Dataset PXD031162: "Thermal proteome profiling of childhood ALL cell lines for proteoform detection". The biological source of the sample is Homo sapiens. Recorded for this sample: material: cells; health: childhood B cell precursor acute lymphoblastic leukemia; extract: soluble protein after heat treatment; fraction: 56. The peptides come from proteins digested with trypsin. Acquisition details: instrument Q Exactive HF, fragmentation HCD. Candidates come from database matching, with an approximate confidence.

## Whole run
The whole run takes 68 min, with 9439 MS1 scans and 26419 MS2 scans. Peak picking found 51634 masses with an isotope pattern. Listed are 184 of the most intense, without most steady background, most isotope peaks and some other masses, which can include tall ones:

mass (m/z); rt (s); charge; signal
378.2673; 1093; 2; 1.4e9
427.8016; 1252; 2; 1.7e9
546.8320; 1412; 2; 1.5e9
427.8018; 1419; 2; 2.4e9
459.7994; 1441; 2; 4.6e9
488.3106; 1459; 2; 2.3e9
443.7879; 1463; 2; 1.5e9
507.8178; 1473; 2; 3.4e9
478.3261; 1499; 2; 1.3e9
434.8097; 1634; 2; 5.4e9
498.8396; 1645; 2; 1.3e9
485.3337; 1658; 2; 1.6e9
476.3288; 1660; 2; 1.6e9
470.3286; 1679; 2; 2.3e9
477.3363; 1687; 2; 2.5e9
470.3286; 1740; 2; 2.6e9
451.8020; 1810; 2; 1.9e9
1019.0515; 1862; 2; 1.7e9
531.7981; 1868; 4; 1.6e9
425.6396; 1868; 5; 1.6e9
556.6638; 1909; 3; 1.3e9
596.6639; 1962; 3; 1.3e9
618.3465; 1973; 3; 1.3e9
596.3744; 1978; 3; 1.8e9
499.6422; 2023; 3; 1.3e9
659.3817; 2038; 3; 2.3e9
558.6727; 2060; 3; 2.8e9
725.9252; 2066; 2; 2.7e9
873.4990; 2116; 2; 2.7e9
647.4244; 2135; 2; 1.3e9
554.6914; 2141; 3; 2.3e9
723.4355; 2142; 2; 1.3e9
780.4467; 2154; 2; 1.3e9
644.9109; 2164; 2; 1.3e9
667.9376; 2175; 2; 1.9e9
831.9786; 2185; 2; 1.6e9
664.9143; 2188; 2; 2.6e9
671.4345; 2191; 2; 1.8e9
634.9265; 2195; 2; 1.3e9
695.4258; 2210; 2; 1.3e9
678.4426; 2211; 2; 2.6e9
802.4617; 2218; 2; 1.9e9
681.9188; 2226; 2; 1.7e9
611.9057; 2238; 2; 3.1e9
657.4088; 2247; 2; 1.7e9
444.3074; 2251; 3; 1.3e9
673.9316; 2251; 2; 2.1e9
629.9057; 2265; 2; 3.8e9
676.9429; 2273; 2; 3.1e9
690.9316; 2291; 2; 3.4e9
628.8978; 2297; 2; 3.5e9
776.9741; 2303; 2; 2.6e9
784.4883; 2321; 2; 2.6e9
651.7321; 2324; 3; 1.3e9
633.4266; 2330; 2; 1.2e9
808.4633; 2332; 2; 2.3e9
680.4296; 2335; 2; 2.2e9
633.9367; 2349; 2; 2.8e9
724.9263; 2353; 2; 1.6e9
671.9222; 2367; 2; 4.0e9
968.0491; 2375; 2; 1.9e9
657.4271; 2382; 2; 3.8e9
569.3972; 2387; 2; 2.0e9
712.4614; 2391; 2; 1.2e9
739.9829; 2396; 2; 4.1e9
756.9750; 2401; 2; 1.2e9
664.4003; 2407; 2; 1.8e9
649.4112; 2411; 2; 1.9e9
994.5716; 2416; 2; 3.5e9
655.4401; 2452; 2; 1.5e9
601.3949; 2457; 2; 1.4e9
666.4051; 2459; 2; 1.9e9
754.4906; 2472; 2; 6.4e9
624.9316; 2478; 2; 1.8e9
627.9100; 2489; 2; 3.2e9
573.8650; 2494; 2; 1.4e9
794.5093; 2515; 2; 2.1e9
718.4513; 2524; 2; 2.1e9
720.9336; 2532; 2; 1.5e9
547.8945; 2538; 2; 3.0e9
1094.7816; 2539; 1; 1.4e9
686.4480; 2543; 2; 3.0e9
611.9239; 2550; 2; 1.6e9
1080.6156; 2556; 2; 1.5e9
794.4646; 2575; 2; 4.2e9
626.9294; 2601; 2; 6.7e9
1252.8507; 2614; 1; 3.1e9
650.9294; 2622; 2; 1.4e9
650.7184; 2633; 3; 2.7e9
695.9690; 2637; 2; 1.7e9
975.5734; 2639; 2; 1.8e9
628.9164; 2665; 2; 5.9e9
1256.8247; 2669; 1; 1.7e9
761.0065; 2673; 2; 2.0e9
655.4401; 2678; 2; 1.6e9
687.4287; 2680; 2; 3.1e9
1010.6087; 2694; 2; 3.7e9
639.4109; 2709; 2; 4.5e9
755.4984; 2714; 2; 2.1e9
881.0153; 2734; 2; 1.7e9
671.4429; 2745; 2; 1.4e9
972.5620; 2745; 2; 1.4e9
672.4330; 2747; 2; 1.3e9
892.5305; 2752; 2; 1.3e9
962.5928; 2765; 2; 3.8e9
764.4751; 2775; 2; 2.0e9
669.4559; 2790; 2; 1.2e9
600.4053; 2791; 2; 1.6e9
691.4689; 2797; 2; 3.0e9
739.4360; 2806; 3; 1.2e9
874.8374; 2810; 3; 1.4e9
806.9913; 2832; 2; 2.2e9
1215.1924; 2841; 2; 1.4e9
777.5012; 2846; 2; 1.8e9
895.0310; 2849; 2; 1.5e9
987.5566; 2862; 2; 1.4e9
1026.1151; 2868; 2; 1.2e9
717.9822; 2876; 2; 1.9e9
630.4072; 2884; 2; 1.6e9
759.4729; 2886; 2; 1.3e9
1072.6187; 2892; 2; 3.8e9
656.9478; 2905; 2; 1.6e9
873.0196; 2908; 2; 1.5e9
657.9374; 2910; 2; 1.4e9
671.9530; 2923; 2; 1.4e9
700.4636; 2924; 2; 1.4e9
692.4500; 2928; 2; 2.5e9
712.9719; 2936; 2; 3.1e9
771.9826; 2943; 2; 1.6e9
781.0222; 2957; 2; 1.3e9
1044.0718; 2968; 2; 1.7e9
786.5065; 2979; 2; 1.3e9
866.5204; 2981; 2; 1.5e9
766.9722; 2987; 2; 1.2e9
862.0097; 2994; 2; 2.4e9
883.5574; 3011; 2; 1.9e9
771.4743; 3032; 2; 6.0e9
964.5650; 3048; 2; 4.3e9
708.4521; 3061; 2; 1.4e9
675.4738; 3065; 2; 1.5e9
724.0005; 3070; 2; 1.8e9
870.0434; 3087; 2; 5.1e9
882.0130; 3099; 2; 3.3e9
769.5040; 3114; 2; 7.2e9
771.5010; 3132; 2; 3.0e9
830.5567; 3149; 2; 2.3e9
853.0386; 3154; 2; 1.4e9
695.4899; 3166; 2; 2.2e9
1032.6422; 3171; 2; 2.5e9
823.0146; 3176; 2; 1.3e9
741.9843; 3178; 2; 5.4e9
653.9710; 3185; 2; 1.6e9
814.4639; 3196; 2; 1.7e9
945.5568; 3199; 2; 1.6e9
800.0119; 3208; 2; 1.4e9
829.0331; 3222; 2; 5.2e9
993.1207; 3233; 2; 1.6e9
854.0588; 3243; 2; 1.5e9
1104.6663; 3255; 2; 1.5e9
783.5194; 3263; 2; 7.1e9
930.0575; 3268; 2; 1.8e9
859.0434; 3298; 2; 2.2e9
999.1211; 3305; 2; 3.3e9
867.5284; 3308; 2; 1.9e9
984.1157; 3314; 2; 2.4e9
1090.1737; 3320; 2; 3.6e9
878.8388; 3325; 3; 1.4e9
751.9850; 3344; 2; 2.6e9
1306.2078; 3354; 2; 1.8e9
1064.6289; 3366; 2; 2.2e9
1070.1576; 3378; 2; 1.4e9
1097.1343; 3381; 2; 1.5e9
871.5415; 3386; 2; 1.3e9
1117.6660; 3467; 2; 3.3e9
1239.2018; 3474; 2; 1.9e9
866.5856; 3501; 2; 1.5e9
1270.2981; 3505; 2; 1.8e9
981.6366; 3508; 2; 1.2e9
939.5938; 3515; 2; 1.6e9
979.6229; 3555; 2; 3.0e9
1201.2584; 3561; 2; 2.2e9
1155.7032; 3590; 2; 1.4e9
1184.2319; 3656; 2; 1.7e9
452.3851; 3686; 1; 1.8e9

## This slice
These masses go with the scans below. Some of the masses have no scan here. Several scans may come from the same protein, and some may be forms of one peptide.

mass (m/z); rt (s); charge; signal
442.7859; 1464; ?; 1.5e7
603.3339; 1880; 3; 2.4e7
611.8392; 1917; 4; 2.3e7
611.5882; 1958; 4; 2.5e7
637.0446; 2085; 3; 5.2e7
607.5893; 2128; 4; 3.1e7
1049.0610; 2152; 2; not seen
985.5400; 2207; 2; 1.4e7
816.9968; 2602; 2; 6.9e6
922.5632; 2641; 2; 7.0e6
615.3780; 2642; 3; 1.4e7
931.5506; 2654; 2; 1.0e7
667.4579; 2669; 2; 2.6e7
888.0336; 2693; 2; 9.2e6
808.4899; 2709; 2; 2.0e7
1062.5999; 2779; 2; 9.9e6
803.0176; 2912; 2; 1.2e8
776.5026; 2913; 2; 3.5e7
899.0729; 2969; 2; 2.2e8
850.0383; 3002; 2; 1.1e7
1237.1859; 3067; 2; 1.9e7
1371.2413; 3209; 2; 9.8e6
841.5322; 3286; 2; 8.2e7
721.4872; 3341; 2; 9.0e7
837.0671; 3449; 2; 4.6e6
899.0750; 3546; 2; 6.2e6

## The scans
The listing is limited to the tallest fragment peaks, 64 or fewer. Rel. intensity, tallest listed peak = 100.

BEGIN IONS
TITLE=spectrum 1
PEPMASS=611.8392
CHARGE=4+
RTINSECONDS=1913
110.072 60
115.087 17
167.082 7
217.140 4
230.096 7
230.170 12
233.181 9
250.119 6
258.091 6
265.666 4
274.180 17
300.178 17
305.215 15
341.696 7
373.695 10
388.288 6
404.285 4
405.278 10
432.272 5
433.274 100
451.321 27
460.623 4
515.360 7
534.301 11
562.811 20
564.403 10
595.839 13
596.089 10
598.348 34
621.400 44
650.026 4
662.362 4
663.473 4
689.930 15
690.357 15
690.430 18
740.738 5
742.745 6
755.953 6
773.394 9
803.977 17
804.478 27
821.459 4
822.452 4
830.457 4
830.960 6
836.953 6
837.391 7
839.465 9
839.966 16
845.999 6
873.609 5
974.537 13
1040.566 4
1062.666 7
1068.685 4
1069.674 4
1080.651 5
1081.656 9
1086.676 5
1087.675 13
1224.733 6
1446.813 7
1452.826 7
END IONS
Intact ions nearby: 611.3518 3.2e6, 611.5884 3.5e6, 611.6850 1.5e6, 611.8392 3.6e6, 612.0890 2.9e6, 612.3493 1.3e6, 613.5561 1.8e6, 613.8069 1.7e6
ID: (tmtpro)-QPC(cam)M(ox)PMHPDRPLVIK(tmtpro) at M+1 - 98%
Peaks accounted for: 451.32 is y1+, 564.40 is y2+, 663.47 is y3+, 873.61 is y5+, 515.36 is y6++, 621.40 is y8++, 689.93 is y9++, 803.98 is y11++, 433.27 is b1+, 690.36 is b3+, 837.39 is b4+, 773.39 is b4-CH4SO+, 405.28 is a1+, 662.36 is a3+, 230.10 is int(PC(cam)-CO), 258.09 is int(PC(cam)), 110.07 is imm. H, 305.22 is whole tag, 690.43 is y9++ iso1, 804.48 is y11++ iso1

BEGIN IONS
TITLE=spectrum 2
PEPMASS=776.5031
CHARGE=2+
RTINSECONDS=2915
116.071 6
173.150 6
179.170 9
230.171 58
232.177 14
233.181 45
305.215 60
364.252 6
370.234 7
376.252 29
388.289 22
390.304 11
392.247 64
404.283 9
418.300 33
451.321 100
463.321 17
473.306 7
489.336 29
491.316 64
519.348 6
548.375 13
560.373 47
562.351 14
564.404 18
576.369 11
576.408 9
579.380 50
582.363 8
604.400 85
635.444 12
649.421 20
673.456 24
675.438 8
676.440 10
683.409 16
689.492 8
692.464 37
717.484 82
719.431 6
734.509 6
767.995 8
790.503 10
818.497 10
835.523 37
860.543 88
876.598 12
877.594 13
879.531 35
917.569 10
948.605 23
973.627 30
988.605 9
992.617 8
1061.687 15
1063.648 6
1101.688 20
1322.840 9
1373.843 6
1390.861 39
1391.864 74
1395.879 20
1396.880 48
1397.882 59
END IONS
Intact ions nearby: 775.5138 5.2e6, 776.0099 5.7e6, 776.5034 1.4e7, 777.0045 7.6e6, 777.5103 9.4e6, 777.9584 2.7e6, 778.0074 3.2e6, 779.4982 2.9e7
ID: (tmtpro)-LTGE(me)VVALK(tmtpro) - 90%
Peaks accounted for: 451.32 is y1+, 564.40 is y2+, 635.44 is y3+, 734.51 is y4+, 418.30 is b1+, 519.35 is b2+, 576.37 is b3+, 719.43 is b4+, 818.50 is b5+, 917.57 is b6+, 988.61 is b7+, 1101.69 is b8+, 717.48 is y4-NH3+, 390.30 is a1+, 548.38 is a3+, 790.50 is a5+, 768.00 is precursor-NH3++, 305.22 is whole tag

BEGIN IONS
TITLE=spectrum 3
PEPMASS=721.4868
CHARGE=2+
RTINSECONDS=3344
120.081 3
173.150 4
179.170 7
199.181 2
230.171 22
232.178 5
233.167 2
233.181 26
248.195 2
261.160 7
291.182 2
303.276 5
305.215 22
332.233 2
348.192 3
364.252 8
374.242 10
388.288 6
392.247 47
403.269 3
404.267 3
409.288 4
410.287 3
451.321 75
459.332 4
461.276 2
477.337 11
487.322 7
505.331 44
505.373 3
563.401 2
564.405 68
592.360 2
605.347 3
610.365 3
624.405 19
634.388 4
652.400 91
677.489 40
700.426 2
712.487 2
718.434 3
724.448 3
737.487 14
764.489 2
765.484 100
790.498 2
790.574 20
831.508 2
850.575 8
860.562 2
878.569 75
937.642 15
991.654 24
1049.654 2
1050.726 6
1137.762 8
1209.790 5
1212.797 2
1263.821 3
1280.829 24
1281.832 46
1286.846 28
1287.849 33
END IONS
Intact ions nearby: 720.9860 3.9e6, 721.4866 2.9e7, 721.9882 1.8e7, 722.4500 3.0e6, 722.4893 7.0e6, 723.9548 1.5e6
ID: (tmtpro)-SLFLIIK(tmtpro) - 95%
Peaks accounted for: 451.32 is y1+, 564.41 is y2+, 677.49 is y3+, 790.57 is y4+, 937.64 is y5+, 1050.73 is y6+, 392.25 is b1+, 505.33 is b2+, 652.40 is b3+, 765.48 is b4+, 878.57 is b5+, 991.65 is b6+, 487.32 is b2-H2O+, 634.39 is b3-H2O+, 860.56 is b5-H2O+, 364.25 is a1+, 477.34 is a2+, 624.41 is a3+, 737.49 is a4+, 850.58 is a5+, 712.49 is precursor-H2O++, 233.17 is int(LF-CO), 261.16 is int(LF), 374.24 is int(LFL), 120.08 is imm. F, 305.22 is whole tag

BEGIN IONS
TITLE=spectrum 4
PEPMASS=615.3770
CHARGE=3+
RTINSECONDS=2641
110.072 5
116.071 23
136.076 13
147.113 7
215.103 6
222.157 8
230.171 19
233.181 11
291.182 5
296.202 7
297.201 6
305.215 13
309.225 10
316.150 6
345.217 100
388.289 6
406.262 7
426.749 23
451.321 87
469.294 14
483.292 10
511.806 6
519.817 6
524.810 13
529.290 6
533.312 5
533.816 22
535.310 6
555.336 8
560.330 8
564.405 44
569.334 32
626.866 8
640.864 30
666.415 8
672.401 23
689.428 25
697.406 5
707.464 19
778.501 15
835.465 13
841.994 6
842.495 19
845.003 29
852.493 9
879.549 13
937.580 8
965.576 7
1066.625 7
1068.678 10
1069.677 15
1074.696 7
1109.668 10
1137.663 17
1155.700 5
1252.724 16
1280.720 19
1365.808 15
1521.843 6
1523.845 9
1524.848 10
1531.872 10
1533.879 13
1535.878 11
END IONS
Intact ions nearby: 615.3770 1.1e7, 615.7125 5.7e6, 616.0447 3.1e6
ID: (tmtpro)-RLDYITAE(me)IK(tmtpro) - 90%
Peaks accounted for: 451.32 is y1+, 564.41 is y2+, 707.46 is y3+, 778.50 is y4+, 879.55 is y5+, 1155.70 is y7+, 689.43 is b3+, 345.22 is b3++, 852.49 is b4+, 426.75 is b4++, 965.58 is b5+, 483.29 is b5++, 1066.63 is b6+, 533.82 is b6++, 1137.66 is b7+, 569.33 is b7++, 1280.72 is b8+, 640.86 is b8++, 697.41 is b9++, 1252.72 is y8-H2O+, 626.87 is y8-H2O++, 1365.81 is y9-H2O+, 672.40 is b3-NH3+, 835.47 is b4-NH3+, 524.81 is b6-H2O++, 560.33 is b7-H2O++, 937.58 is a5+, 1109.67 is a7+, 215.10 is int(AE(me)), 316.15 is int(TAE(me)), 136.08 is imm. Y, 305.22 is whole tag

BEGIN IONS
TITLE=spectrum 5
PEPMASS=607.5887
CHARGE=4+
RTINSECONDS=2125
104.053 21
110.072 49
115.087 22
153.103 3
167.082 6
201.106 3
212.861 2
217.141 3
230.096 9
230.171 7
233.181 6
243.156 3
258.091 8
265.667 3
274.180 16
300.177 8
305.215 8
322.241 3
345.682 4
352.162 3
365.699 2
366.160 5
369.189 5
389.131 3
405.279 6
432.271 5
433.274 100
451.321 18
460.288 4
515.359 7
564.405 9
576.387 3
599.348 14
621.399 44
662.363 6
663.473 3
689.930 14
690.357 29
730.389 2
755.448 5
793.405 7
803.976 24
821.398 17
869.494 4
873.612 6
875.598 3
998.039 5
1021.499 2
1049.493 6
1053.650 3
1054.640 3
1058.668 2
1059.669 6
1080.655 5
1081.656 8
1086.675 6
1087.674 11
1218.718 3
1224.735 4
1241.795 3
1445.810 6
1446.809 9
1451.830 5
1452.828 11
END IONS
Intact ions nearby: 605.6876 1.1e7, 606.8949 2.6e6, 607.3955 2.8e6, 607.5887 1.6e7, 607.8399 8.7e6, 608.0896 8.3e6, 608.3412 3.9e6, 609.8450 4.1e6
ID: (tmtpro)-QPC(cam)MPMHPDRPLVIK(tmtpro) - 99%
Peaks accounted for: 451.32 is y1+, 564.41 is y2+, 663.47 is y3+, 873.61 is y5+, 515.36 is y6++, 1241.80 is y8+, 621.40 is y8++, 689.93 is y9++, 460.29 is y9+++, 755.45 is y10++, 803.98 is y11++, 869.49 is y12++, 998.04 is y14++, 433.27 is b1+, 690.36 is b3+, 821.40 is b4+, 1049.49 is b6+, 405.28 is a1+, 662.36 is a3+, 793.41 is a4+, 1021.50 is a6+, 230.10 is int(PC(cam)-CO), 258.09 is int(PC(cam)), 366.16 is int(PMH), 369.19 is int(PDR), 389.13 is int(PC(cam)M), 104.05 is imm. M, 110.07 is imm. H, 305.22 is whole tag

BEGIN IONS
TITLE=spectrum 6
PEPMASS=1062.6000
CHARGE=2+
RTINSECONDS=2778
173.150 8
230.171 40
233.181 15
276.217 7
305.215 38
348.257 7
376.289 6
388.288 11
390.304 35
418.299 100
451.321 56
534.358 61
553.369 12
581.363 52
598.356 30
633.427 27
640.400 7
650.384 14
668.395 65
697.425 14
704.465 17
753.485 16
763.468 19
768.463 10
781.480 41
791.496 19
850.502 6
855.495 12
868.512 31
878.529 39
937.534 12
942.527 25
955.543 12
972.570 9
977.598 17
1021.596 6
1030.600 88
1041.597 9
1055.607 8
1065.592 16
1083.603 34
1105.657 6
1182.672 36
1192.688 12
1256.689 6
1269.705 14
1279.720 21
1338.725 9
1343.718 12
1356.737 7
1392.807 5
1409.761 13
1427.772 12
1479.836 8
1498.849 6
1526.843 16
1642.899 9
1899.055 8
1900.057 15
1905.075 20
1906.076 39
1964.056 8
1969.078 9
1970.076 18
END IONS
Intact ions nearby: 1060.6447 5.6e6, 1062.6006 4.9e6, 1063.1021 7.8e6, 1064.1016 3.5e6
ID: (tmtpro)-LYSISSQVSSAVM(ox)K(tmtpro) - 99%
Peaks accounted for: 451.32 is y1+, 598.36 is y2+, 697.43 is y3+, 768.46 is y4+, 855.50 is y5+, 942.53 is y6+, 1041.60 is y7+, 1256.69 is y9+, 1343.72 is y10+, 418.30 is b1+, 581.36 is b2+, 668.40 is b3+, 781.48 is b4+, 868.51 is b5+, 955.54 is b6+, 1083.60 is b7+, 1182.67 is b8+, 1269.71 is b9+, 1356.74 is b10+, 1427.77 is b11+, 1526.84 is b12+, 534.36 is y2-CH4SO+, 633.43 is y3-CH4SO+, 704.47 is y4-CH4SO+, 791.50 is y5-CH4SO+, 878.53 is y6-CH4SO+, 977.60 is y7-CH4SO+, 1105.66 is y8-CH4SO+, 1192.69 is y9-CH4SO+, 1279.72 is y10-CH4SO+, 1392.81 is y11-CH4SO+, 1479.84 is y12-CH4SO+, 1642.90 is y13-CH4SO+, 650.38 is b3-H2O+, 763.47 is b4-H2O+, 850.50 is b5-H2O+, 937.53 is b6-H2O+, 1065.59 is b7-H2O+, 1338.73 is b10-H2O+, 1409.76 is b11-H2O+, 390.30 is a1+, 553.37 is a2+, 640.40 is a3+, 753.49 is a4+, 1055.61 is a7+, 1498.85 is a12+, 1030.60 is precursor-CH4SO++, 305.22 is whole tag

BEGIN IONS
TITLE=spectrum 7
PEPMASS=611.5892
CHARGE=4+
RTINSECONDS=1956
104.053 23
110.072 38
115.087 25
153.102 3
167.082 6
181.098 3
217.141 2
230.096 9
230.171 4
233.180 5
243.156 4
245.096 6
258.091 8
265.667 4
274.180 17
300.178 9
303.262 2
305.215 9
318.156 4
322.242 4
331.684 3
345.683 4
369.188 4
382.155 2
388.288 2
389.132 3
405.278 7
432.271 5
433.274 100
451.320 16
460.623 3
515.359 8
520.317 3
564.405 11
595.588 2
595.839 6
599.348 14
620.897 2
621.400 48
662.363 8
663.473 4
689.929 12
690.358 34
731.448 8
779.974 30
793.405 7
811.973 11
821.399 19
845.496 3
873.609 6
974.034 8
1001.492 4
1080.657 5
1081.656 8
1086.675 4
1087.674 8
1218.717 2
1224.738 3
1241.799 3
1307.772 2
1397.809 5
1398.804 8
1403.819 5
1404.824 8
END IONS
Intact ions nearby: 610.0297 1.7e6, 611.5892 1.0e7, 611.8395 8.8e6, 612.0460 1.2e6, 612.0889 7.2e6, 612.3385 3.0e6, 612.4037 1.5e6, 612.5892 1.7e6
Relative to scan 5, the neutral mass is about 16.00 Da heavier. The peaks in common include scan 5's y1+, y2+, y3+, y5+, y6++, y8+, y8++ and y9++. Moved by the same mass, divided by the ion's charge: scan 5's y11++ to 811.97.
ID: (tmtpro)-QPC(cam)MPM(ox)HPDRPLVIK(tmtpro) - 99%
Peaks accounted for: 451.32 is y1+, 564.41 is y2+, 663.47 is y3+, 873.61 is y5+, 515.36 is y6++, 1241.80 is y8+, 621.40 is y8++, 689.93 is y9++, 811.97 is y11++, 433.27 is b1+, 690.36 is b3+, 821.40 is b4+, 779.97 is y11-CH4SO++, 1001.49 is b6-CH4SO+, 405.28 is a1+, 662.36 is a3+, 793.41 is a4+, 595.59 is precursor-CH4SO++++, 230.10 is int(PC(cam)-CO), 245.10 is int(PM(ox)), 258.09 is int(PC(cam)), 369.19 is int(PDR), 382.16 is int(PM(ox)H), 389.13 is int(PC(cam)M), 104.05 is imm. M, 110.07 is imm. H, 305.22 is whole tag, 595.84 is precursor-CH4SO++++ iso1

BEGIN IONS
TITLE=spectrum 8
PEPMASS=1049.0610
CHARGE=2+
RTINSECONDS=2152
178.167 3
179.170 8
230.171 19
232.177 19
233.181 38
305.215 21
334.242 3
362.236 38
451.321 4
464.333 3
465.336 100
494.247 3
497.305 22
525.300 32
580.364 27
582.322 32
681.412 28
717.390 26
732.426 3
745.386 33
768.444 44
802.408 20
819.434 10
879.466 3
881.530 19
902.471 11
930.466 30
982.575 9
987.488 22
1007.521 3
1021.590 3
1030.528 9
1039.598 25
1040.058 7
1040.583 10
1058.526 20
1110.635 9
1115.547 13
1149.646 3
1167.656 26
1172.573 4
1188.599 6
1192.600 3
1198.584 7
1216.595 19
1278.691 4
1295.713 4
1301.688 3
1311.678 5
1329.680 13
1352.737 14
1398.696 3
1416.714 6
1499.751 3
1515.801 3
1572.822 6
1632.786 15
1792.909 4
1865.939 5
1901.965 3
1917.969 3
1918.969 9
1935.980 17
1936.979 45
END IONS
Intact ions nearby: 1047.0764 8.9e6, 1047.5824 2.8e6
ID: unassigned

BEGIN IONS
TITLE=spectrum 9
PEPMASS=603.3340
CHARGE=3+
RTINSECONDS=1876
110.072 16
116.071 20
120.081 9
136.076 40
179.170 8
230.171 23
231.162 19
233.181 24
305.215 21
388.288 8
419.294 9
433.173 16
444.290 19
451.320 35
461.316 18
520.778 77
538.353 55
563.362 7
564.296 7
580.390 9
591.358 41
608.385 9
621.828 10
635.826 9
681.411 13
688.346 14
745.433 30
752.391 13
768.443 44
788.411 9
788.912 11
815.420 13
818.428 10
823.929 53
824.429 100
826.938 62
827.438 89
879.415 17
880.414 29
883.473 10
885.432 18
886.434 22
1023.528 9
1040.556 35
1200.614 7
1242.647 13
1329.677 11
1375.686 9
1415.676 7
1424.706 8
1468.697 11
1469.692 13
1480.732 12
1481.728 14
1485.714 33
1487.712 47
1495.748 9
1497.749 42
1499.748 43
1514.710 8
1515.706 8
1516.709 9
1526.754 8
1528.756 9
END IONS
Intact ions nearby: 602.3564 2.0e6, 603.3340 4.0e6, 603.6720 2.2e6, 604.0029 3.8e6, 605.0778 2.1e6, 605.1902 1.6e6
ID: (tmtpro)-RFPGYDSE(me)SK(tmtpro) - 90%
Peaks accounted for: 451.32 is y1+, 538.35 is y2+, 681.41 is y3+, 768.44 is y4+, 883.47 is y5+, 1200.61 is y8+, 461.32 is b1+, 231.16 is b1++, 608.39 is b2+, 1040.56 is b6+, 520.78 is b6++, 564.30 is b7++, 635.83 is b8++, 1329.68 is y9-H2O+, 591.36 is b2-NH3+, 745.43 is b4-NH3+, 1023.53 is b6-NH3+, 580.39 is a2+, 433.17 is int(PGYD), 120.08 is imm. F, 136.08 is imm. Y, 305.22 is whole tag

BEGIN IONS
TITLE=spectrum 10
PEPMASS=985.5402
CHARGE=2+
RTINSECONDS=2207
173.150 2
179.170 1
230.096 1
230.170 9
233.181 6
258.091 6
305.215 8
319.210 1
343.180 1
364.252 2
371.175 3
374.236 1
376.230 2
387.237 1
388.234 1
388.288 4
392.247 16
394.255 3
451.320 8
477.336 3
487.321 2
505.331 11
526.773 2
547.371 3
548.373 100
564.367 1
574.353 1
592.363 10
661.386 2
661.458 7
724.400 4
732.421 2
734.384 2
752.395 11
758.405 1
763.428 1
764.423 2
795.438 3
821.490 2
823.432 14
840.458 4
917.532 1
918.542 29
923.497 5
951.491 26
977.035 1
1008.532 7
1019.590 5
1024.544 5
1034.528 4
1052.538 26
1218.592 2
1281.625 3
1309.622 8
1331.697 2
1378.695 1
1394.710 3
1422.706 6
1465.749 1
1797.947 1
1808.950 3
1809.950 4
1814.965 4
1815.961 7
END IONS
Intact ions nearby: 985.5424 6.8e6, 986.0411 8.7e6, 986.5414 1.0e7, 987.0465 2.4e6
ID: (tmtpro)-SISC(cam)AQTPC(cam)IPK(tmtpro) - 99%
Peaks accounted for: 451.32 is y1+, 548.37 is y2+, 661.46 is y3+, 821.49 is y4+, 918.54 is y5+, 1019.59 is y6+, 1465.75 is y10+, 392.25 is b1+, 505.33 is b2+, 592.36 is b3+, 752.40 is b4+, 823.43 is b5+, 951.49 is b6+, 1052.54 is b7+, 1309.62 is b9+, 1422.71 is b10+, 487.32 is b2-H2O+, 574.35 is b3-H2O+, 734.38 is b4-H2O+, 1034.53 is b7-H2O+, 364.25 is a1+, 477.34 is a2+, 564.37 is a3+, 724.40 is a4+, 795.44 is a5+, 923.50 is a6+, 1024.54 is a7+, 1281.63 is a9+, 1394.71 is a10+, 977.04 is precursor-NH3++, 230.10 is int(PC(cam)-CO), 258.09 is int(PC(cam)), 371.18 is int(PC(cam)I), 305.22 is whole tag

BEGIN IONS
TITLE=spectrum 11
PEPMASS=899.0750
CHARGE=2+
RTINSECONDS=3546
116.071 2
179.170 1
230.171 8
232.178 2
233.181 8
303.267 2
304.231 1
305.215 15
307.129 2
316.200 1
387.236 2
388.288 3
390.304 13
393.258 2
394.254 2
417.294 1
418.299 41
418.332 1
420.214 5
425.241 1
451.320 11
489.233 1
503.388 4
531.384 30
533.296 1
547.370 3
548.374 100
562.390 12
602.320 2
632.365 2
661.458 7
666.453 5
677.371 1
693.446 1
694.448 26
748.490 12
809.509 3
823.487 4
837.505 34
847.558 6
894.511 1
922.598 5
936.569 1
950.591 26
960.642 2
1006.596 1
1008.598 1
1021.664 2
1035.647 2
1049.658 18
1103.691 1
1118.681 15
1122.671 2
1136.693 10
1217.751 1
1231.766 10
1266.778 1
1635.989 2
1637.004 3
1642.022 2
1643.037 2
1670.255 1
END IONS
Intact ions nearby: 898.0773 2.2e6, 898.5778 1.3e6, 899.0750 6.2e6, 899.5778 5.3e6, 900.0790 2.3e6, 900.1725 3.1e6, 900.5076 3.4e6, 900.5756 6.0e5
ID: (tmtpro)-LLYE(me)LVSIPK(tmtpro) - 90%
Peaks accounted for: 451.32 is y1+, 548.37 is y2+, 661.46 is y3+, 748.49 is y4+, 847.56 is y5+, 960.64 is y6+, 418.30 is b1+, 531.38 is b2+, 694.45 is b3+, 837.51 is b4+, 950.59 is b5+, 1049.66 is b6+, 1136.69 is b7+, 1118.68 is b7-H2O+, 1231.77 is b8-H2O+, 390.30 is a1+, 503.39 is a2+, 666.45 is a3+, 809.51 is a4+, 922.60 is a5+, 1021.66 is a6+, 307.13 is int(YE(me)), 420.21 is int(LYE(me)), 533.30 is int(LYE(me)L), 305.22 is whole tag

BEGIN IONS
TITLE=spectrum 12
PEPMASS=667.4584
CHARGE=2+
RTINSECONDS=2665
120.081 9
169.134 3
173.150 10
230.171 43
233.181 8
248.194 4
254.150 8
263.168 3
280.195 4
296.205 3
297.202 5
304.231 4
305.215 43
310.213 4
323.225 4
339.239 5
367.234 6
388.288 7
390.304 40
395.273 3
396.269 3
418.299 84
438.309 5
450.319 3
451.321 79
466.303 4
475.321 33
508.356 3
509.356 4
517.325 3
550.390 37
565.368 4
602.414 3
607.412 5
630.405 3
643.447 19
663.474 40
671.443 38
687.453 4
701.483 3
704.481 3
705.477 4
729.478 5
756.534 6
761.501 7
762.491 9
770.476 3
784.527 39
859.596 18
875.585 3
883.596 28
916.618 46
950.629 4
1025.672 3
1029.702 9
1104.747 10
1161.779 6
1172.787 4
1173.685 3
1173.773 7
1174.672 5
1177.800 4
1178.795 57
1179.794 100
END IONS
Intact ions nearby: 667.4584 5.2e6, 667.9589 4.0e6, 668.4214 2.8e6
ID: (tmtpro)-LGPVLVK(tmtpro) - 95%
Peaks accounted for: 451.32 is y1+, 550.39 is y2+, 663.47 is y3+, 859.60 is y5+, 916.62 is y6+, 418.30 is b1+, 475.32 is b2+, 671.44 is b4+, 784.53 is b5+, 883.60 is b6+, 390.30 is a1+, 643.45 is a4+, 756.53 is a5+, 254.15 is int(GPV), 310.21 is int(PVL), 367.23 is int(GPVL), 305.22 is whole tag

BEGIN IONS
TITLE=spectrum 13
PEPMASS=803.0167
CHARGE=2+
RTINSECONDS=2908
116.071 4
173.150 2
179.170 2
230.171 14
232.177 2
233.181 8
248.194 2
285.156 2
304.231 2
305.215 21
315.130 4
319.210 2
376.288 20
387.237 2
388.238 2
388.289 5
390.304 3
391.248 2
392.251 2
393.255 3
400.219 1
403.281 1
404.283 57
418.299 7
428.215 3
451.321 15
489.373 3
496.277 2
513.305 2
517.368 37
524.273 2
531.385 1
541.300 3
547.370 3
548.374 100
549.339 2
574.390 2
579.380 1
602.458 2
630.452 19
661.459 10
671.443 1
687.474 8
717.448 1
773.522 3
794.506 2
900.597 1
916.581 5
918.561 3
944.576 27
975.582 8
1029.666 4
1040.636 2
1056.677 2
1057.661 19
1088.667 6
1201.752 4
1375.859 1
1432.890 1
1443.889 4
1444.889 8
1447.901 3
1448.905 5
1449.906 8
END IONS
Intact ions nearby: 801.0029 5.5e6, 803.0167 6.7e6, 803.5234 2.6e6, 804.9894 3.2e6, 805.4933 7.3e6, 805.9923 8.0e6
ID: (tmtpro)-VILGNE(me)LPK(tmtpro) - 90%
Peaks accounted for: 451.32 is y1+, 548.37 is y2+, 661.46 is y3+, 918.56 is y5+, 975.58 is y6+, 1088.67 is y7+, 1201.75 is y8+, 404.28 is b1+, 517.37 is b2+, 630.45 is b3+, 687.47 is b4+, 944.58 is b6+, 1057.66 is b7+, 1040.64 is b7-NH3+, 376.29 is a1+, 489.37 is a2+, 602.46 is a3+, 916.58 is a6+, 1029.67 is a7+, 794.51 is precursor-NH3++, 285.16 is int(LGN), 315.13 is int(GNE(me)), 428.22 is int(LGNE(me)), 305.22 is whole tag

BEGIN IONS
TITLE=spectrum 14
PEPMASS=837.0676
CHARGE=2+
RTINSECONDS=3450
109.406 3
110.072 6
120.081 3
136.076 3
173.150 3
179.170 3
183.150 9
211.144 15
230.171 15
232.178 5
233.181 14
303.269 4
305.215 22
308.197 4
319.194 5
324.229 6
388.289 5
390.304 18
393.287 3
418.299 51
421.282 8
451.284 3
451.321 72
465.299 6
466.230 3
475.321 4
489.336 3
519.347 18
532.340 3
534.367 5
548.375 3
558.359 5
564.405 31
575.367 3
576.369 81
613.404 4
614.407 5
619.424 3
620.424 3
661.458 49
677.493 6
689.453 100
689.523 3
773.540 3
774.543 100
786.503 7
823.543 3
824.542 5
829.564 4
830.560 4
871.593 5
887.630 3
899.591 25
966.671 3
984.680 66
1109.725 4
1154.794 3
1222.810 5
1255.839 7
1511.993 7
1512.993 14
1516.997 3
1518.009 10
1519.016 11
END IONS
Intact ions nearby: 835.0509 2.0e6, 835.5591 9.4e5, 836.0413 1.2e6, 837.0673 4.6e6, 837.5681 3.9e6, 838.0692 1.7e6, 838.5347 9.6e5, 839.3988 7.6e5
ID: (tmtpro)-LTGIPLPLIK(tmtpro) - 99%
Peaks accounted for: 451.32 is y1+, 564.41 is y2+, 677.49 is y3+, 774.54 is y4+, 887.63 is y5+, 984.68 is y6+, 1154.79 is y8+, 1255.84 is y9+, 418.30 is b1+, 519.35 is b2+, 576.37 is b3+, 689.45 is b4+, 786.50 is b5+, 899.59 is b6+, 1109.73 is b8+, 1222.81 is b9+, 558.36 is b3-H2O+, 390.30 is a1+, 548.38 is a3+, 661.46 is a4+, 871.59 is a6+, 183.15 is int(IP-CO), 211.14 is int(IP), 308.20 is int(PLP), 324.23 is int(IPL), 421.28 is int(IPLP), 534.37 is int(PLPLI), 305.22 is whole tag

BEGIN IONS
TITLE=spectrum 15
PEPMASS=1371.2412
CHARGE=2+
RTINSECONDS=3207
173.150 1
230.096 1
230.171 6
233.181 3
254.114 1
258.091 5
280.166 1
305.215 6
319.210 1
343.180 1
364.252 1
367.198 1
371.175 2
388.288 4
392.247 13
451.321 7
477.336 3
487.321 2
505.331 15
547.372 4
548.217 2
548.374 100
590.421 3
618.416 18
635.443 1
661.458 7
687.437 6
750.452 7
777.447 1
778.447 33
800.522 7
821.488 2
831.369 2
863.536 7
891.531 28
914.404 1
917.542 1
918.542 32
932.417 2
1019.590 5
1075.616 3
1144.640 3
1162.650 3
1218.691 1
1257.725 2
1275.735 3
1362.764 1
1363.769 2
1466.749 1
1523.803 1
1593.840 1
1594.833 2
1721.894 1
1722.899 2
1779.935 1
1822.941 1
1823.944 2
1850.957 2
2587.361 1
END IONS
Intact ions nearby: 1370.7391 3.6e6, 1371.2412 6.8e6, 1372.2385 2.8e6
ID: (tmtpro)-SLLC(cam)LPSSISC(cam)AQTPC(cam)IPK(tmtpro) at M+1 - 99%
Peaks accounted for: 451.32 is y1+, 548.37 is y2+, 661.46 is y3+, 821.49 is y4+, 918.54 is y5+, 1019.59 is y6+, 1218.69 is y8+, 392.25 is b1+, 505.33 is b2+, 618.42 is b3+, 778.45 is b4+, 891.53 is b5+, 1075.62 is b7+, 1162.65 is b8+, 1275.74 is b9+, 1362.76 is b10+, 1593.84 is b12+, 1721.89 is b13+, 1822.94 is b14+, 487.32 is b2-H2O+, 1144.64 is b8-H2O+, 1257.73 is b9-H2O+, 364.25 is a1+, 477.34 is a2+, 590.42 is a3+, 750.45 is a4+, 863.54 is a5+, 230.10 is int(PC(cam)-CO), 258.09 is int(PC(cam)), 371.18 is int(C(cam)LP), 305.22 is whole tag, 1363.77 is b10+ iso1, 1594.83 is b12+ iso1, 1722.90 is b13+ iso1, 1823.94 is b14+ iso1

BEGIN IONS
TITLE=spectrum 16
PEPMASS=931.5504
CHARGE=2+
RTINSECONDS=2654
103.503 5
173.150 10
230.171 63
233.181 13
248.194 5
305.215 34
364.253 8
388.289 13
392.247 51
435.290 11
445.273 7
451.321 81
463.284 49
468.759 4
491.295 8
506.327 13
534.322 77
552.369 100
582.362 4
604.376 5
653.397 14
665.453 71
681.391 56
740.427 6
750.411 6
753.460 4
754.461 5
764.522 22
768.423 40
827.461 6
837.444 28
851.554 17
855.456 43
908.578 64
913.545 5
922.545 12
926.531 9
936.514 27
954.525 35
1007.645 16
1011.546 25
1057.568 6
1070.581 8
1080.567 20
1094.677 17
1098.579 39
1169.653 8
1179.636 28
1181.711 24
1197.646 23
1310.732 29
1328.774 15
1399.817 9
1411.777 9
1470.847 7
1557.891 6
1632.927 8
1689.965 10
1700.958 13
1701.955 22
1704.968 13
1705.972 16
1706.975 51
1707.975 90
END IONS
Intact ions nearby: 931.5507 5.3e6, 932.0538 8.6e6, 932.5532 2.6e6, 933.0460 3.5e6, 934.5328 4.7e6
ID: (tmtpro)-SAAFSSVGSVITK(tmtpro) - 99%
Peaks accounted for: 451.32 is y1+, 552.37 is y2+, 665.45 is y3+, 764.52 is y4+, 851.55 is y5+, 908.58 is y6+, 1007.65 is y7+, 1094.68 is y8+, 1181.71 is y9+, 1328.77 is y10+, 1399.82 is y11+, 1470.85 is y12+, 392.25 is b1+, 463.28 is b2+, 534.32 is b3+, 681.39 is b4+, 768.42 is b5+, 855.46 is b6+, 954.53 is b7+, 1011.55 is b8+, 1098.58 is b9+, 1197.65 is b10+, 1310.73 is b11+, 1411.78 is b12+, 445.27 is b2-H2O+, 750.41 is b5-H2O+, 837.44 is b6-H2O+, 936.51 is b7-H2O+, 1080.57 is b9-H2O+, 1179.64 is b10-H2O+, 364.25 is a1+, 435.29 is a2+, 506.33 is a3+, 653.40 is a4+, 740.43 is a5+, 827.46 is a6+, 926.53 is a7+, 1070.58 is a9+, 1169.65 is a10+, 922.55 is precursor-H2O++, 305.22 is whole tag

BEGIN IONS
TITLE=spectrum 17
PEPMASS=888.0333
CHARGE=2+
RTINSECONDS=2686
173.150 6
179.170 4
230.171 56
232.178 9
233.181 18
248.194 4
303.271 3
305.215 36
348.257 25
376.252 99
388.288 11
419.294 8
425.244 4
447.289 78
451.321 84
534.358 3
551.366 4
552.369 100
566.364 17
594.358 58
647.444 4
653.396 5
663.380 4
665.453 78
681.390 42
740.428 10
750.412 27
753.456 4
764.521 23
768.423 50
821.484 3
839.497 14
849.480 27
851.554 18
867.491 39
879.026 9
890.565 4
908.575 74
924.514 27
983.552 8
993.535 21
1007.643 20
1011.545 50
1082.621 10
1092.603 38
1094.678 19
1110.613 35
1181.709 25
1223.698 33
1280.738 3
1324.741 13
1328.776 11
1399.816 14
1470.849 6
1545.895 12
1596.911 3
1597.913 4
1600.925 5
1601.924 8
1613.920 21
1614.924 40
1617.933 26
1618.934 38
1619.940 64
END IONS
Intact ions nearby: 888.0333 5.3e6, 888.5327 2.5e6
Against scan 16, this peptide measures about 87.03 Da lighter. The peaks in common include scan 16's y4+, y5+, y6+, y7+, y8+, y9+, y10+ and y11+. Shifted by that mass: scan 16's b2+ to 376.25 (b1+ here), b3+ to 447.29 (b2+ here), b4+ to 594.36 (b3+ here), b5+ to 681.39 (b4+ here), b6+ to 768.42 (b5+ here).
ID: (tmtpro)-AAFSSVGSVITK(tmtpro) - 99%
Peaks accounted for: 451.32 is y1+, 552.37 is y2+, 665.45 is y3+, 764.52 is y4+, 851.55 is y5+, 908.58 is y6+, 1007.64 is y7+, 1094.68 is y8+, 1181.71 is y9+, 1328.78 is y10+, 1399.82 is y11+, 376.25 is b1+, 447.29 is b2+, 594.36 is b3+, 681.39 is b4+, 768.42 is b5+, 867.49 is b6+, 924.51 is b7+, 1011.55 is b8+, 1110.61 is b9+, 1223.70 is b10+, 1324.74 is b11+, 534.36 is y2-H2O+, 647.44 is y3-H2O+, 890.57 is y6-H2O+, 663.38 is b4-H2O+, 750.41 is b5-H2O+, 849.48 is b6-H2O+, 993.54 is b8-H2O+, 1092.60 is b9-H2O+, 348.26 is a1+, 419.29 is a2+, 566.36 is a3+, 653.40 is a4+, 740.43 is a5+, 839.50 is a6+, 983.55 is a8+, 1082.62 is a9+, 879.03 is precursor-H2O++, 305.22 is whole tag

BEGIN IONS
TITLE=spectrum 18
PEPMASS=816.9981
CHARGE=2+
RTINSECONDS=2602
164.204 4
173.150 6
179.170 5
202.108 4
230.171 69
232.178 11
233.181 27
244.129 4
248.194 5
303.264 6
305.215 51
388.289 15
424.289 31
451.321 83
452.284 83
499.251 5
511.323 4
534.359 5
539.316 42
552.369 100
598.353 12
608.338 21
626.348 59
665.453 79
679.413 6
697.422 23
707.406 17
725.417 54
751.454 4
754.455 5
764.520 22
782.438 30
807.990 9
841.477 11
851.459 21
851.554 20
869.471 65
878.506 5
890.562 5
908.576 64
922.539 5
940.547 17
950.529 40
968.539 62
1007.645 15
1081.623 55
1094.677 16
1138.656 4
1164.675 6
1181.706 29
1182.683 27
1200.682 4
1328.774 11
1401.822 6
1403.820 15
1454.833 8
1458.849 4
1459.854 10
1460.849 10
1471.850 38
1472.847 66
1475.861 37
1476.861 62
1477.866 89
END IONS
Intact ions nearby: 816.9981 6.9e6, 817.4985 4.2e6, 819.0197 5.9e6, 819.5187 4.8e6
Relative to scan 17, the neutral mass is about 142.07 Da lighter. Recurring here: scan 17's y2+, y3+, y4+, y5+, y6+, y7+, y8+ and y9+. Moved by the same mass: scan 17's b3+ to 452.28 (b1+ here), b4+ to 539.32 (b2+ here), b5+ to 626.35 (b3+ here), b6+ to 725.42 (b4+ here), b7+ to 782.44 (b5+ here).
ID: (tmtpro)-FSSVGSVITK(tmtpro) - 99%
Peaks accounted for: 451.32 is y1+, 552.37 is y2+, 665.45 is y3+, 764.52 is y4+, 851.55 is y5+, 908.58 is y6+, 1007.65 is y7+, 1094.68 is y8+, 1181.71 is y9+, 452.28 is b1+, 539.32 is b2+, 626.35 is b3+, 725.42 is b4+, 782.44 is b5+, 869.47 is b6+, 968.54 is b7+, 1081.62 is b8+, 534.36 is y2-H2O+, 890.56 is y6-H2O+, 608.34 is b3-H2O+, 707.41 is b4-H2O+, 851.46 is b6-H2O+, 950.53 is b7-H2O+, 424.29 is a1+, 511.32 is a2+, 598.35 is a3+, 697.42 is a4+, 841.48 is a6+, 940.55 is a7+, 807.99 is precursor-H2O++, 244.13 is int(SVG), 305.22 is whole tag

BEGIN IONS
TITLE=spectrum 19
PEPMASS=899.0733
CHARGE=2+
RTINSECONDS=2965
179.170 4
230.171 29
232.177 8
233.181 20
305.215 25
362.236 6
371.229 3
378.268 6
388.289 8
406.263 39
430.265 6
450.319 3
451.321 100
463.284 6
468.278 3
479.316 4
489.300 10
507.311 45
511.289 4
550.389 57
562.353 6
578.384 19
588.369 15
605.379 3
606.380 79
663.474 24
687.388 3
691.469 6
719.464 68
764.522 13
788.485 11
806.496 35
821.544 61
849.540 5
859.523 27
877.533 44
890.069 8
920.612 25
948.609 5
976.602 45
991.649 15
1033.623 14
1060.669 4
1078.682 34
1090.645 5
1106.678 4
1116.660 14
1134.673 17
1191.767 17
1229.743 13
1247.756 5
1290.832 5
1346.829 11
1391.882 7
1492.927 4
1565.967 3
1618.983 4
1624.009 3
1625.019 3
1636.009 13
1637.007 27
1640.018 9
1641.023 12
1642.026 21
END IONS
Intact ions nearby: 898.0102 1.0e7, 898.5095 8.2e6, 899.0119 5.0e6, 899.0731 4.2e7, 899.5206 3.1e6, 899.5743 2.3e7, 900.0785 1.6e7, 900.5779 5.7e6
ID: (tmtpro)-TTVISAVGTIVK(tmtpro) - 99%
Peaks accounted for: 451.32 is y1+, 550.39 is y2+, 663.47 is y3+, 764.52 is y4+, 821.54 is y5+, 920.61 is y6+, 991.65 is y7+, 1078.68 is y8+, 1191.77 is y9+, 1290.83 is y10+, 1391.88 is y11+, 406.26 is b1+, 507.31 is b2+, 606.38 is b3+, 719.46 is b4+, 806.50 is b5+, 877.53 is b6+, 976.60 is b7+, 1033.62 is b8+, 1134.67 is b9+, 1247.76 is b10+, 1346.83 is b11+, 1060.67 is y8-H2O+, 489.30 is b2-H2O+, 588.37 is b3-H2O+, 788.49 is b5-H2O+, 859.52 is b6-H2O+, 1116.66 is b9-H2O+, 1229.74 is b10-H2O+, 378.27 is a1+, 479.32 is a2+, 578.38 is a3+, 691.47 is a4+, 849.54 is a6+, 948.61 is a7+, 1106.68 is a9+, 890.07 is precursor-H2O++, 371.23 is int(VISA), 305.22 is whole tag

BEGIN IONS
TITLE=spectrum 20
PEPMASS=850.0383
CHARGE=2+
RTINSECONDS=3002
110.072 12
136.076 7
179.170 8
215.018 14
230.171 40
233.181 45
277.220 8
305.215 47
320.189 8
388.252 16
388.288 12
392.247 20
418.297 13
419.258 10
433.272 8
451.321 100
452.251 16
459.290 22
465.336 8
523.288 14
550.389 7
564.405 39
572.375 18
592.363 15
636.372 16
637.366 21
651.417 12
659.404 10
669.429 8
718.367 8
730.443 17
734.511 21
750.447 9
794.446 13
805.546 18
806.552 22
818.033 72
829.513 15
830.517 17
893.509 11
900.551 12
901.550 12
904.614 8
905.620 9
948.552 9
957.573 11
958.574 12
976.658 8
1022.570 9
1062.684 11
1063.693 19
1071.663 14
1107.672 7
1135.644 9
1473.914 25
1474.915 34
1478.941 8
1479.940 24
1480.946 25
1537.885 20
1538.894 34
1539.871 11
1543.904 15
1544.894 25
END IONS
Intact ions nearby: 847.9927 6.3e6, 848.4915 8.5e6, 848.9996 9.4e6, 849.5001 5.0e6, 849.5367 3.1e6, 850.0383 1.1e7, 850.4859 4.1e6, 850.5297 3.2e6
ID: (tmtpro)-M(ox)AISAVAGILK(tmtpro) at M+1 - 90%
Peaks accounted for: 451.32 is y1+, 564.41 is y2+, 734.51 is y4+, 805.55 is y5+, 904.61 is y6+, 1062.68 is y8+, 452.25 is b1+, 523.29 is b2+, 636.37 is b3+, 794.45 is b5+, 893.51 is b6+, 459.29 is b2-CH4SO+, 572.38 is b3-CH4SO+, 659.40 is b4-CH4SO+, 730.44 is b5-CH4SO+, 829.51 is b6-CH4SO+, 900.55 is b7-CH4SO+, 957.57 is b8-CH4SO+, 305.22 is whole tag, 806.55 is y5+ iso1, 830.52 is b6-CH4SO+ iso1, 901.55 is b7-CH4SO+ iso1, 905.62 is y6+ iso1, 958.57 is b8-CH4SO+ iso1, 1063.69 is y8+ iso1

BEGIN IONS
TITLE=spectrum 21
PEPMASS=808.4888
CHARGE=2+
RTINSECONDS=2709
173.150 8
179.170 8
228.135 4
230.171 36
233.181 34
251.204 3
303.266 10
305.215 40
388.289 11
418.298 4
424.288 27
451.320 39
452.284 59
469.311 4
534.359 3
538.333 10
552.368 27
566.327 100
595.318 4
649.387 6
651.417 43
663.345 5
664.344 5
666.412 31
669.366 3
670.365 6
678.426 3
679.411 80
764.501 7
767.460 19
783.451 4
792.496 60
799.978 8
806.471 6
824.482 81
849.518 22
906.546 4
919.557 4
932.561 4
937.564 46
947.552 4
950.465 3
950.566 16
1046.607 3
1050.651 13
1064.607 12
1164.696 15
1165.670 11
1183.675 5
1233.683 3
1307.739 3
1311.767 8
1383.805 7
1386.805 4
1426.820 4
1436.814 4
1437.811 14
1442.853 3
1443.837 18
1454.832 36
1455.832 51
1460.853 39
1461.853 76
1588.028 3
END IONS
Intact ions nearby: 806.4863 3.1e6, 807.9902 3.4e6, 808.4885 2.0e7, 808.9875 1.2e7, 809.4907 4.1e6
ID: (tmtpro)-FNILGTNTK(tmtpro) - 99%
Peaks accounted for: 451.32 is y1+, 552.37 is y2+, 666.41 is y3+, 767.46 is y4+, 824.48 is y5+, 937.56 is y6+, 1050.65 is y7+, 1164.70 is y8+, 452.28 is b1+, 566.33 is b2+, 679.41 is b3+, 792.50 is b4+, 849.52 is b5+, 950.57 is b6+, 1064.61 is b7+, 534.36 is y2-H2O+, 649.39 is y3-NH3+, 806.47 is y5-H2O+, 919.56 is y6-H2O+, 932.56 is b6-H2O+, 1046.61 is b7-H2O+, 424.29 is a1+, 538.33 is a2+, 651.42 is a3+, 764.50 is a4+, 799.98 is precursor-NH3++, 228.14 is int(NI), 305.22 is whole tag

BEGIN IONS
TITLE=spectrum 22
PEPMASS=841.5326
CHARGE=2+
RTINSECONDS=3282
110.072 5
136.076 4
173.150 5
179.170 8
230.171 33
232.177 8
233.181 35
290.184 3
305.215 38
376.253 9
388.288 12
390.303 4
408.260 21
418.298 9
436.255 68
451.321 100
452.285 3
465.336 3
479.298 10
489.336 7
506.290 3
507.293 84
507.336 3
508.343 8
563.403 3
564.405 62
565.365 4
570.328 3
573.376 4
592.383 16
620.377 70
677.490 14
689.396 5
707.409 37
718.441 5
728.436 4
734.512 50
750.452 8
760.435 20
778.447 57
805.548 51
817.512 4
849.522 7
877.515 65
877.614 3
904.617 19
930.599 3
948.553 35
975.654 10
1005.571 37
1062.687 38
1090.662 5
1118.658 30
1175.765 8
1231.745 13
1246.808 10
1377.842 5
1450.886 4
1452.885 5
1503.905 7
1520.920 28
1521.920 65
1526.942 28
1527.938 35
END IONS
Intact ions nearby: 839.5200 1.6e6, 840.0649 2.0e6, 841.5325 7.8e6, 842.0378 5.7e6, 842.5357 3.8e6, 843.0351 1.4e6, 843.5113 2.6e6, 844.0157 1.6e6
ID: (tmtpro)-MAISAVAGILK(tmtpro) - 99%
Peaks accounted for: 451.32 is y1+, 564.41 is y2+, 677.49 is y3+, 734.51 is y4+, 805.55 is y5+, 904.62 is y6+, 975.65 is y7+, 1062.69 is y8+, 1175.77 is y9+, 1246.81 is y10+, 436.26 is b1+, 507.29 is b2+, 620.38 is b3+, 707.41 is b4+, 778.45 is b5+, 877.52 is b6+, 948.55 is b7+, 1005.57 is b8+, 1118.66 is b9+, 1231.75 is b10+, 689.40 is b4-H2O+, 760.44 is b5-H2O+, 408.26 is a1+, 479.30 is a2+, 592.38 is a3+, 750.45 is a5+, 849.52 is a6+, 1090.66 is a9+, 305.22 is whole tag

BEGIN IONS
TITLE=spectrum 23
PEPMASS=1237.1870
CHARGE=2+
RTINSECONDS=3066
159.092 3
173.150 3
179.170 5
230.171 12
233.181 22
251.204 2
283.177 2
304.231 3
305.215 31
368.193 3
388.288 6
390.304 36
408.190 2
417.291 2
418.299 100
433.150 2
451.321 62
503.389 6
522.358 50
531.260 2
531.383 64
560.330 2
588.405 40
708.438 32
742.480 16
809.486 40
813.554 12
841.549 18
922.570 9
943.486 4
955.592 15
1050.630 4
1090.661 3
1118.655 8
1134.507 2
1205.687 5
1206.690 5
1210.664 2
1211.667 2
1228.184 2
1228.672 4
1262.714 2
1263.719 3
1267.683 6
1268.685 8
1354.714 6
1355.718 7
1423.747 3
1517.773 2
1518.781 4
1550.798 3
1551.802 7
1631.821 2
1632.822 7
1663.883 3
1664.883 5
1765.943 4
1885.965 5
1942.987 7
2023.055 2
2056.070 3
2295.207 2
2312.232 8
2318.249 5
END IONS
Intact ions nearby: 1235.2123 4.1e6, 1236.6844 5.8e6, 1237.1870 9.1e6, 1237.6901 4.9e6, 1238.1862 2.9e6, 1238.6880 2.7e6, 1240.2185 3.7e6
ID: (tmtpro)-LLGPGVNYSGC(cam)QITWAK(tmtpro) at M+1 - 99%
Peaks accounted for: 451.32 is y1+, 522.36 is y2+, 708.44 is y3+, 809.49 is y4+, 922.57 is y5+, 1050.63 is y6+, 1210.66 is y7+, 1267.68 is y8+, 1354.71 is y9+, 1517.77 is y10+, 1631.82 is y11+, 418.30 is b1+, 531.38 is b2+, 588.41 is b3+, 742.48 is b5+, 841.55 is b6+, 955.59 is b7+, 1118.66 is b8+, 1205.69 is b9+, 1262.71 is b10+, 1550.80 is b12+, 1663.88 is b13+, 390.30 is a1+, 503.39 is a2+, 813.55 is a6+, 1090.66 is a8+, 368.19 is int(PGVN), 433.15 is int(SGC(cam)Q), 531.26 is int(PGVNY), 159.09 is imm. W, 305.22 is whole tag, 1206.69 is b9+ iso1, 1211.67 is y7+ iso1, 1263.72 is b10+ iso1, 1268.69 is y8+ iso1, 1355.72 is y9+ iso1, 1518.78 is y10+ iso1, 1551.80 is b12+ iso1, 1632.82 is y11+ iso1, 1664.88 is b13+ iso1

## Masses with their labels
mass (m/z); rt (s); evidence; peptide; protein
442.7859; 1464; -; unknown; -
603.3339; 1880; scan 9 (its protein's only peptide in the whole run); (tmtpro)-RFPGYDSE(me)SK(tmtpro); RPL5 (rests on one peptide)
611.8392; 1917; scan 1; (tmtpro)-QPC(cam)M(ox)PMHPDRPLVIK(tmtpro) at M+1; STAT3
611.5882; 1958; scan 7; (tmtpro)-QPC(cam)MPM(ox)HPDRPLVIK(tmtpro); STAT3
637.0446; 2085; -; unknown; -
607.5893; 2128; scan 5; (tmtpro)-QPC(cam)MPMHPDRPLVIK(tmtpro); STAT3
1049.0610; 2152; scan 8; unknown; -
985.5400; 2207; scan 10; (tmtpro)-SISC(cam)AQTPC(cam)IPK(tmtpro); IL16
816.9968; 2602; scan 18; (tmtpro)-FSSVGSVITK(tmtpro); TPD52
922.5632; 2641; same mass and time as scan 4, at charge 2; (tmtpro)-RLDYITAE(me)IK(tmtpro); PFDN6
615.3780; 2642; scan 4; (tmtpro)-RLDYITAE(me)IK(tmtpro); PFDN6
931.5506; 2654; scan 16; (tmtpro)-SAAFSSVGSVITK(tmtpro); TPD52
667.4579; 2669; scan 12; (tmtpro)-LGPVLVK(tmtpro); PFDN6
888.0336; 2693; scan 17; (tmtpro)-AAFSSVGSVITK(tmtpro); TPD52
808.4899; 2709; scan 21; (tmtpro)-FNILGTNTK(tmtpro); STAT3
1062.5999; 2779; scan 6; (tmtpro)-LYSISSQVSSAVM(ox)K(tmtpro); IL16
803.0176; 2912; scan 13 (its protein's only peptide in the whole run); (tmtpro)-VILGNE(me)LPK(tmtpro); PSMB9 (rests on one peptide)
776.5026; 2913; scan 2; (tmtpro)-LTGE(me)VVALK(tmtpro); CDK2
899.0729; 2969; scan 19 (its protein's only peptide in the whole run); (tmtpro)-TTVISAVGTIVK(tmtpro); SAP30BP (rests on one peptide)
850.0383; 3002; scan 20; (tmtpro)-M(ox)AISAVAGILK(tmtpro) at M+1; PSME4
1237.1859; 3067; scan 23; (tmtpro)-LLGPGVNYSGC(cam)QITWAK(tmtpro) at M+1; STAT3
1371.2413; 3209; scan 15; (tmtpro)-SLLC(cam)LPSSISC(cam)AQTPC(cam)IPK(tmtpro) at M+1; IL16
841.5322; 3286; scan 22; (tmtpro)-MAISAVAGILK(tmtpro); PSME4
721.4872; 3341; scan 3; (tmtpro)-SLFLIIK(tmtpro); PSME4 (or a close relative)
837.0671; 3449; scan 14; (tmtpro)-LTGIPLPLIK(tmtpro); CDK2
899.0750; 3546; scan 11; (tmtpro)-LLYE(me)LVSIPK(tmtpro); PSME4

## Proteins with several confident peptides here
- Scans 1, 5, 7, 21 and 23: 3 peptides of Signal transducer and activator of transcription 3 (STAT3, P40763). These scans cover residues 326-340, 384-392 and 532-548 of its 770 residues.
- Scans 2 and 14: 2 peptides of Cyclin-dependent kinase 2 (CDK2, P24941). These scans cover residues 25-33 and 96-105 of its 298 residues.
- Scans 3, 11, 20 and 22: 3 peptides of Proteasome activator complex subunit 4 (PSME4, Q14997). These scans cover residues 101-110, 889-895 and 1203-1213 of its 1843 residues. 1 of the peptides could also come from a close relative.
- Scans 4 and 12: 2 peptides of Prefoldin subunit 6 (PFDN6, O15212). These scans cover residues 60-66 and 79-88 of its 129 residues.
- Scans 6, 10 and 15: 3 peptides of Pro-interleukin-16 (IL16, Q14005). These scans cover residues 987-1019 of its 1332 residues.
- Scans 16, 17 and 18: 3 peptides of Tumor protein D52 (TPD52, P55327). These scans cover residues 151-163 of its 224 residues.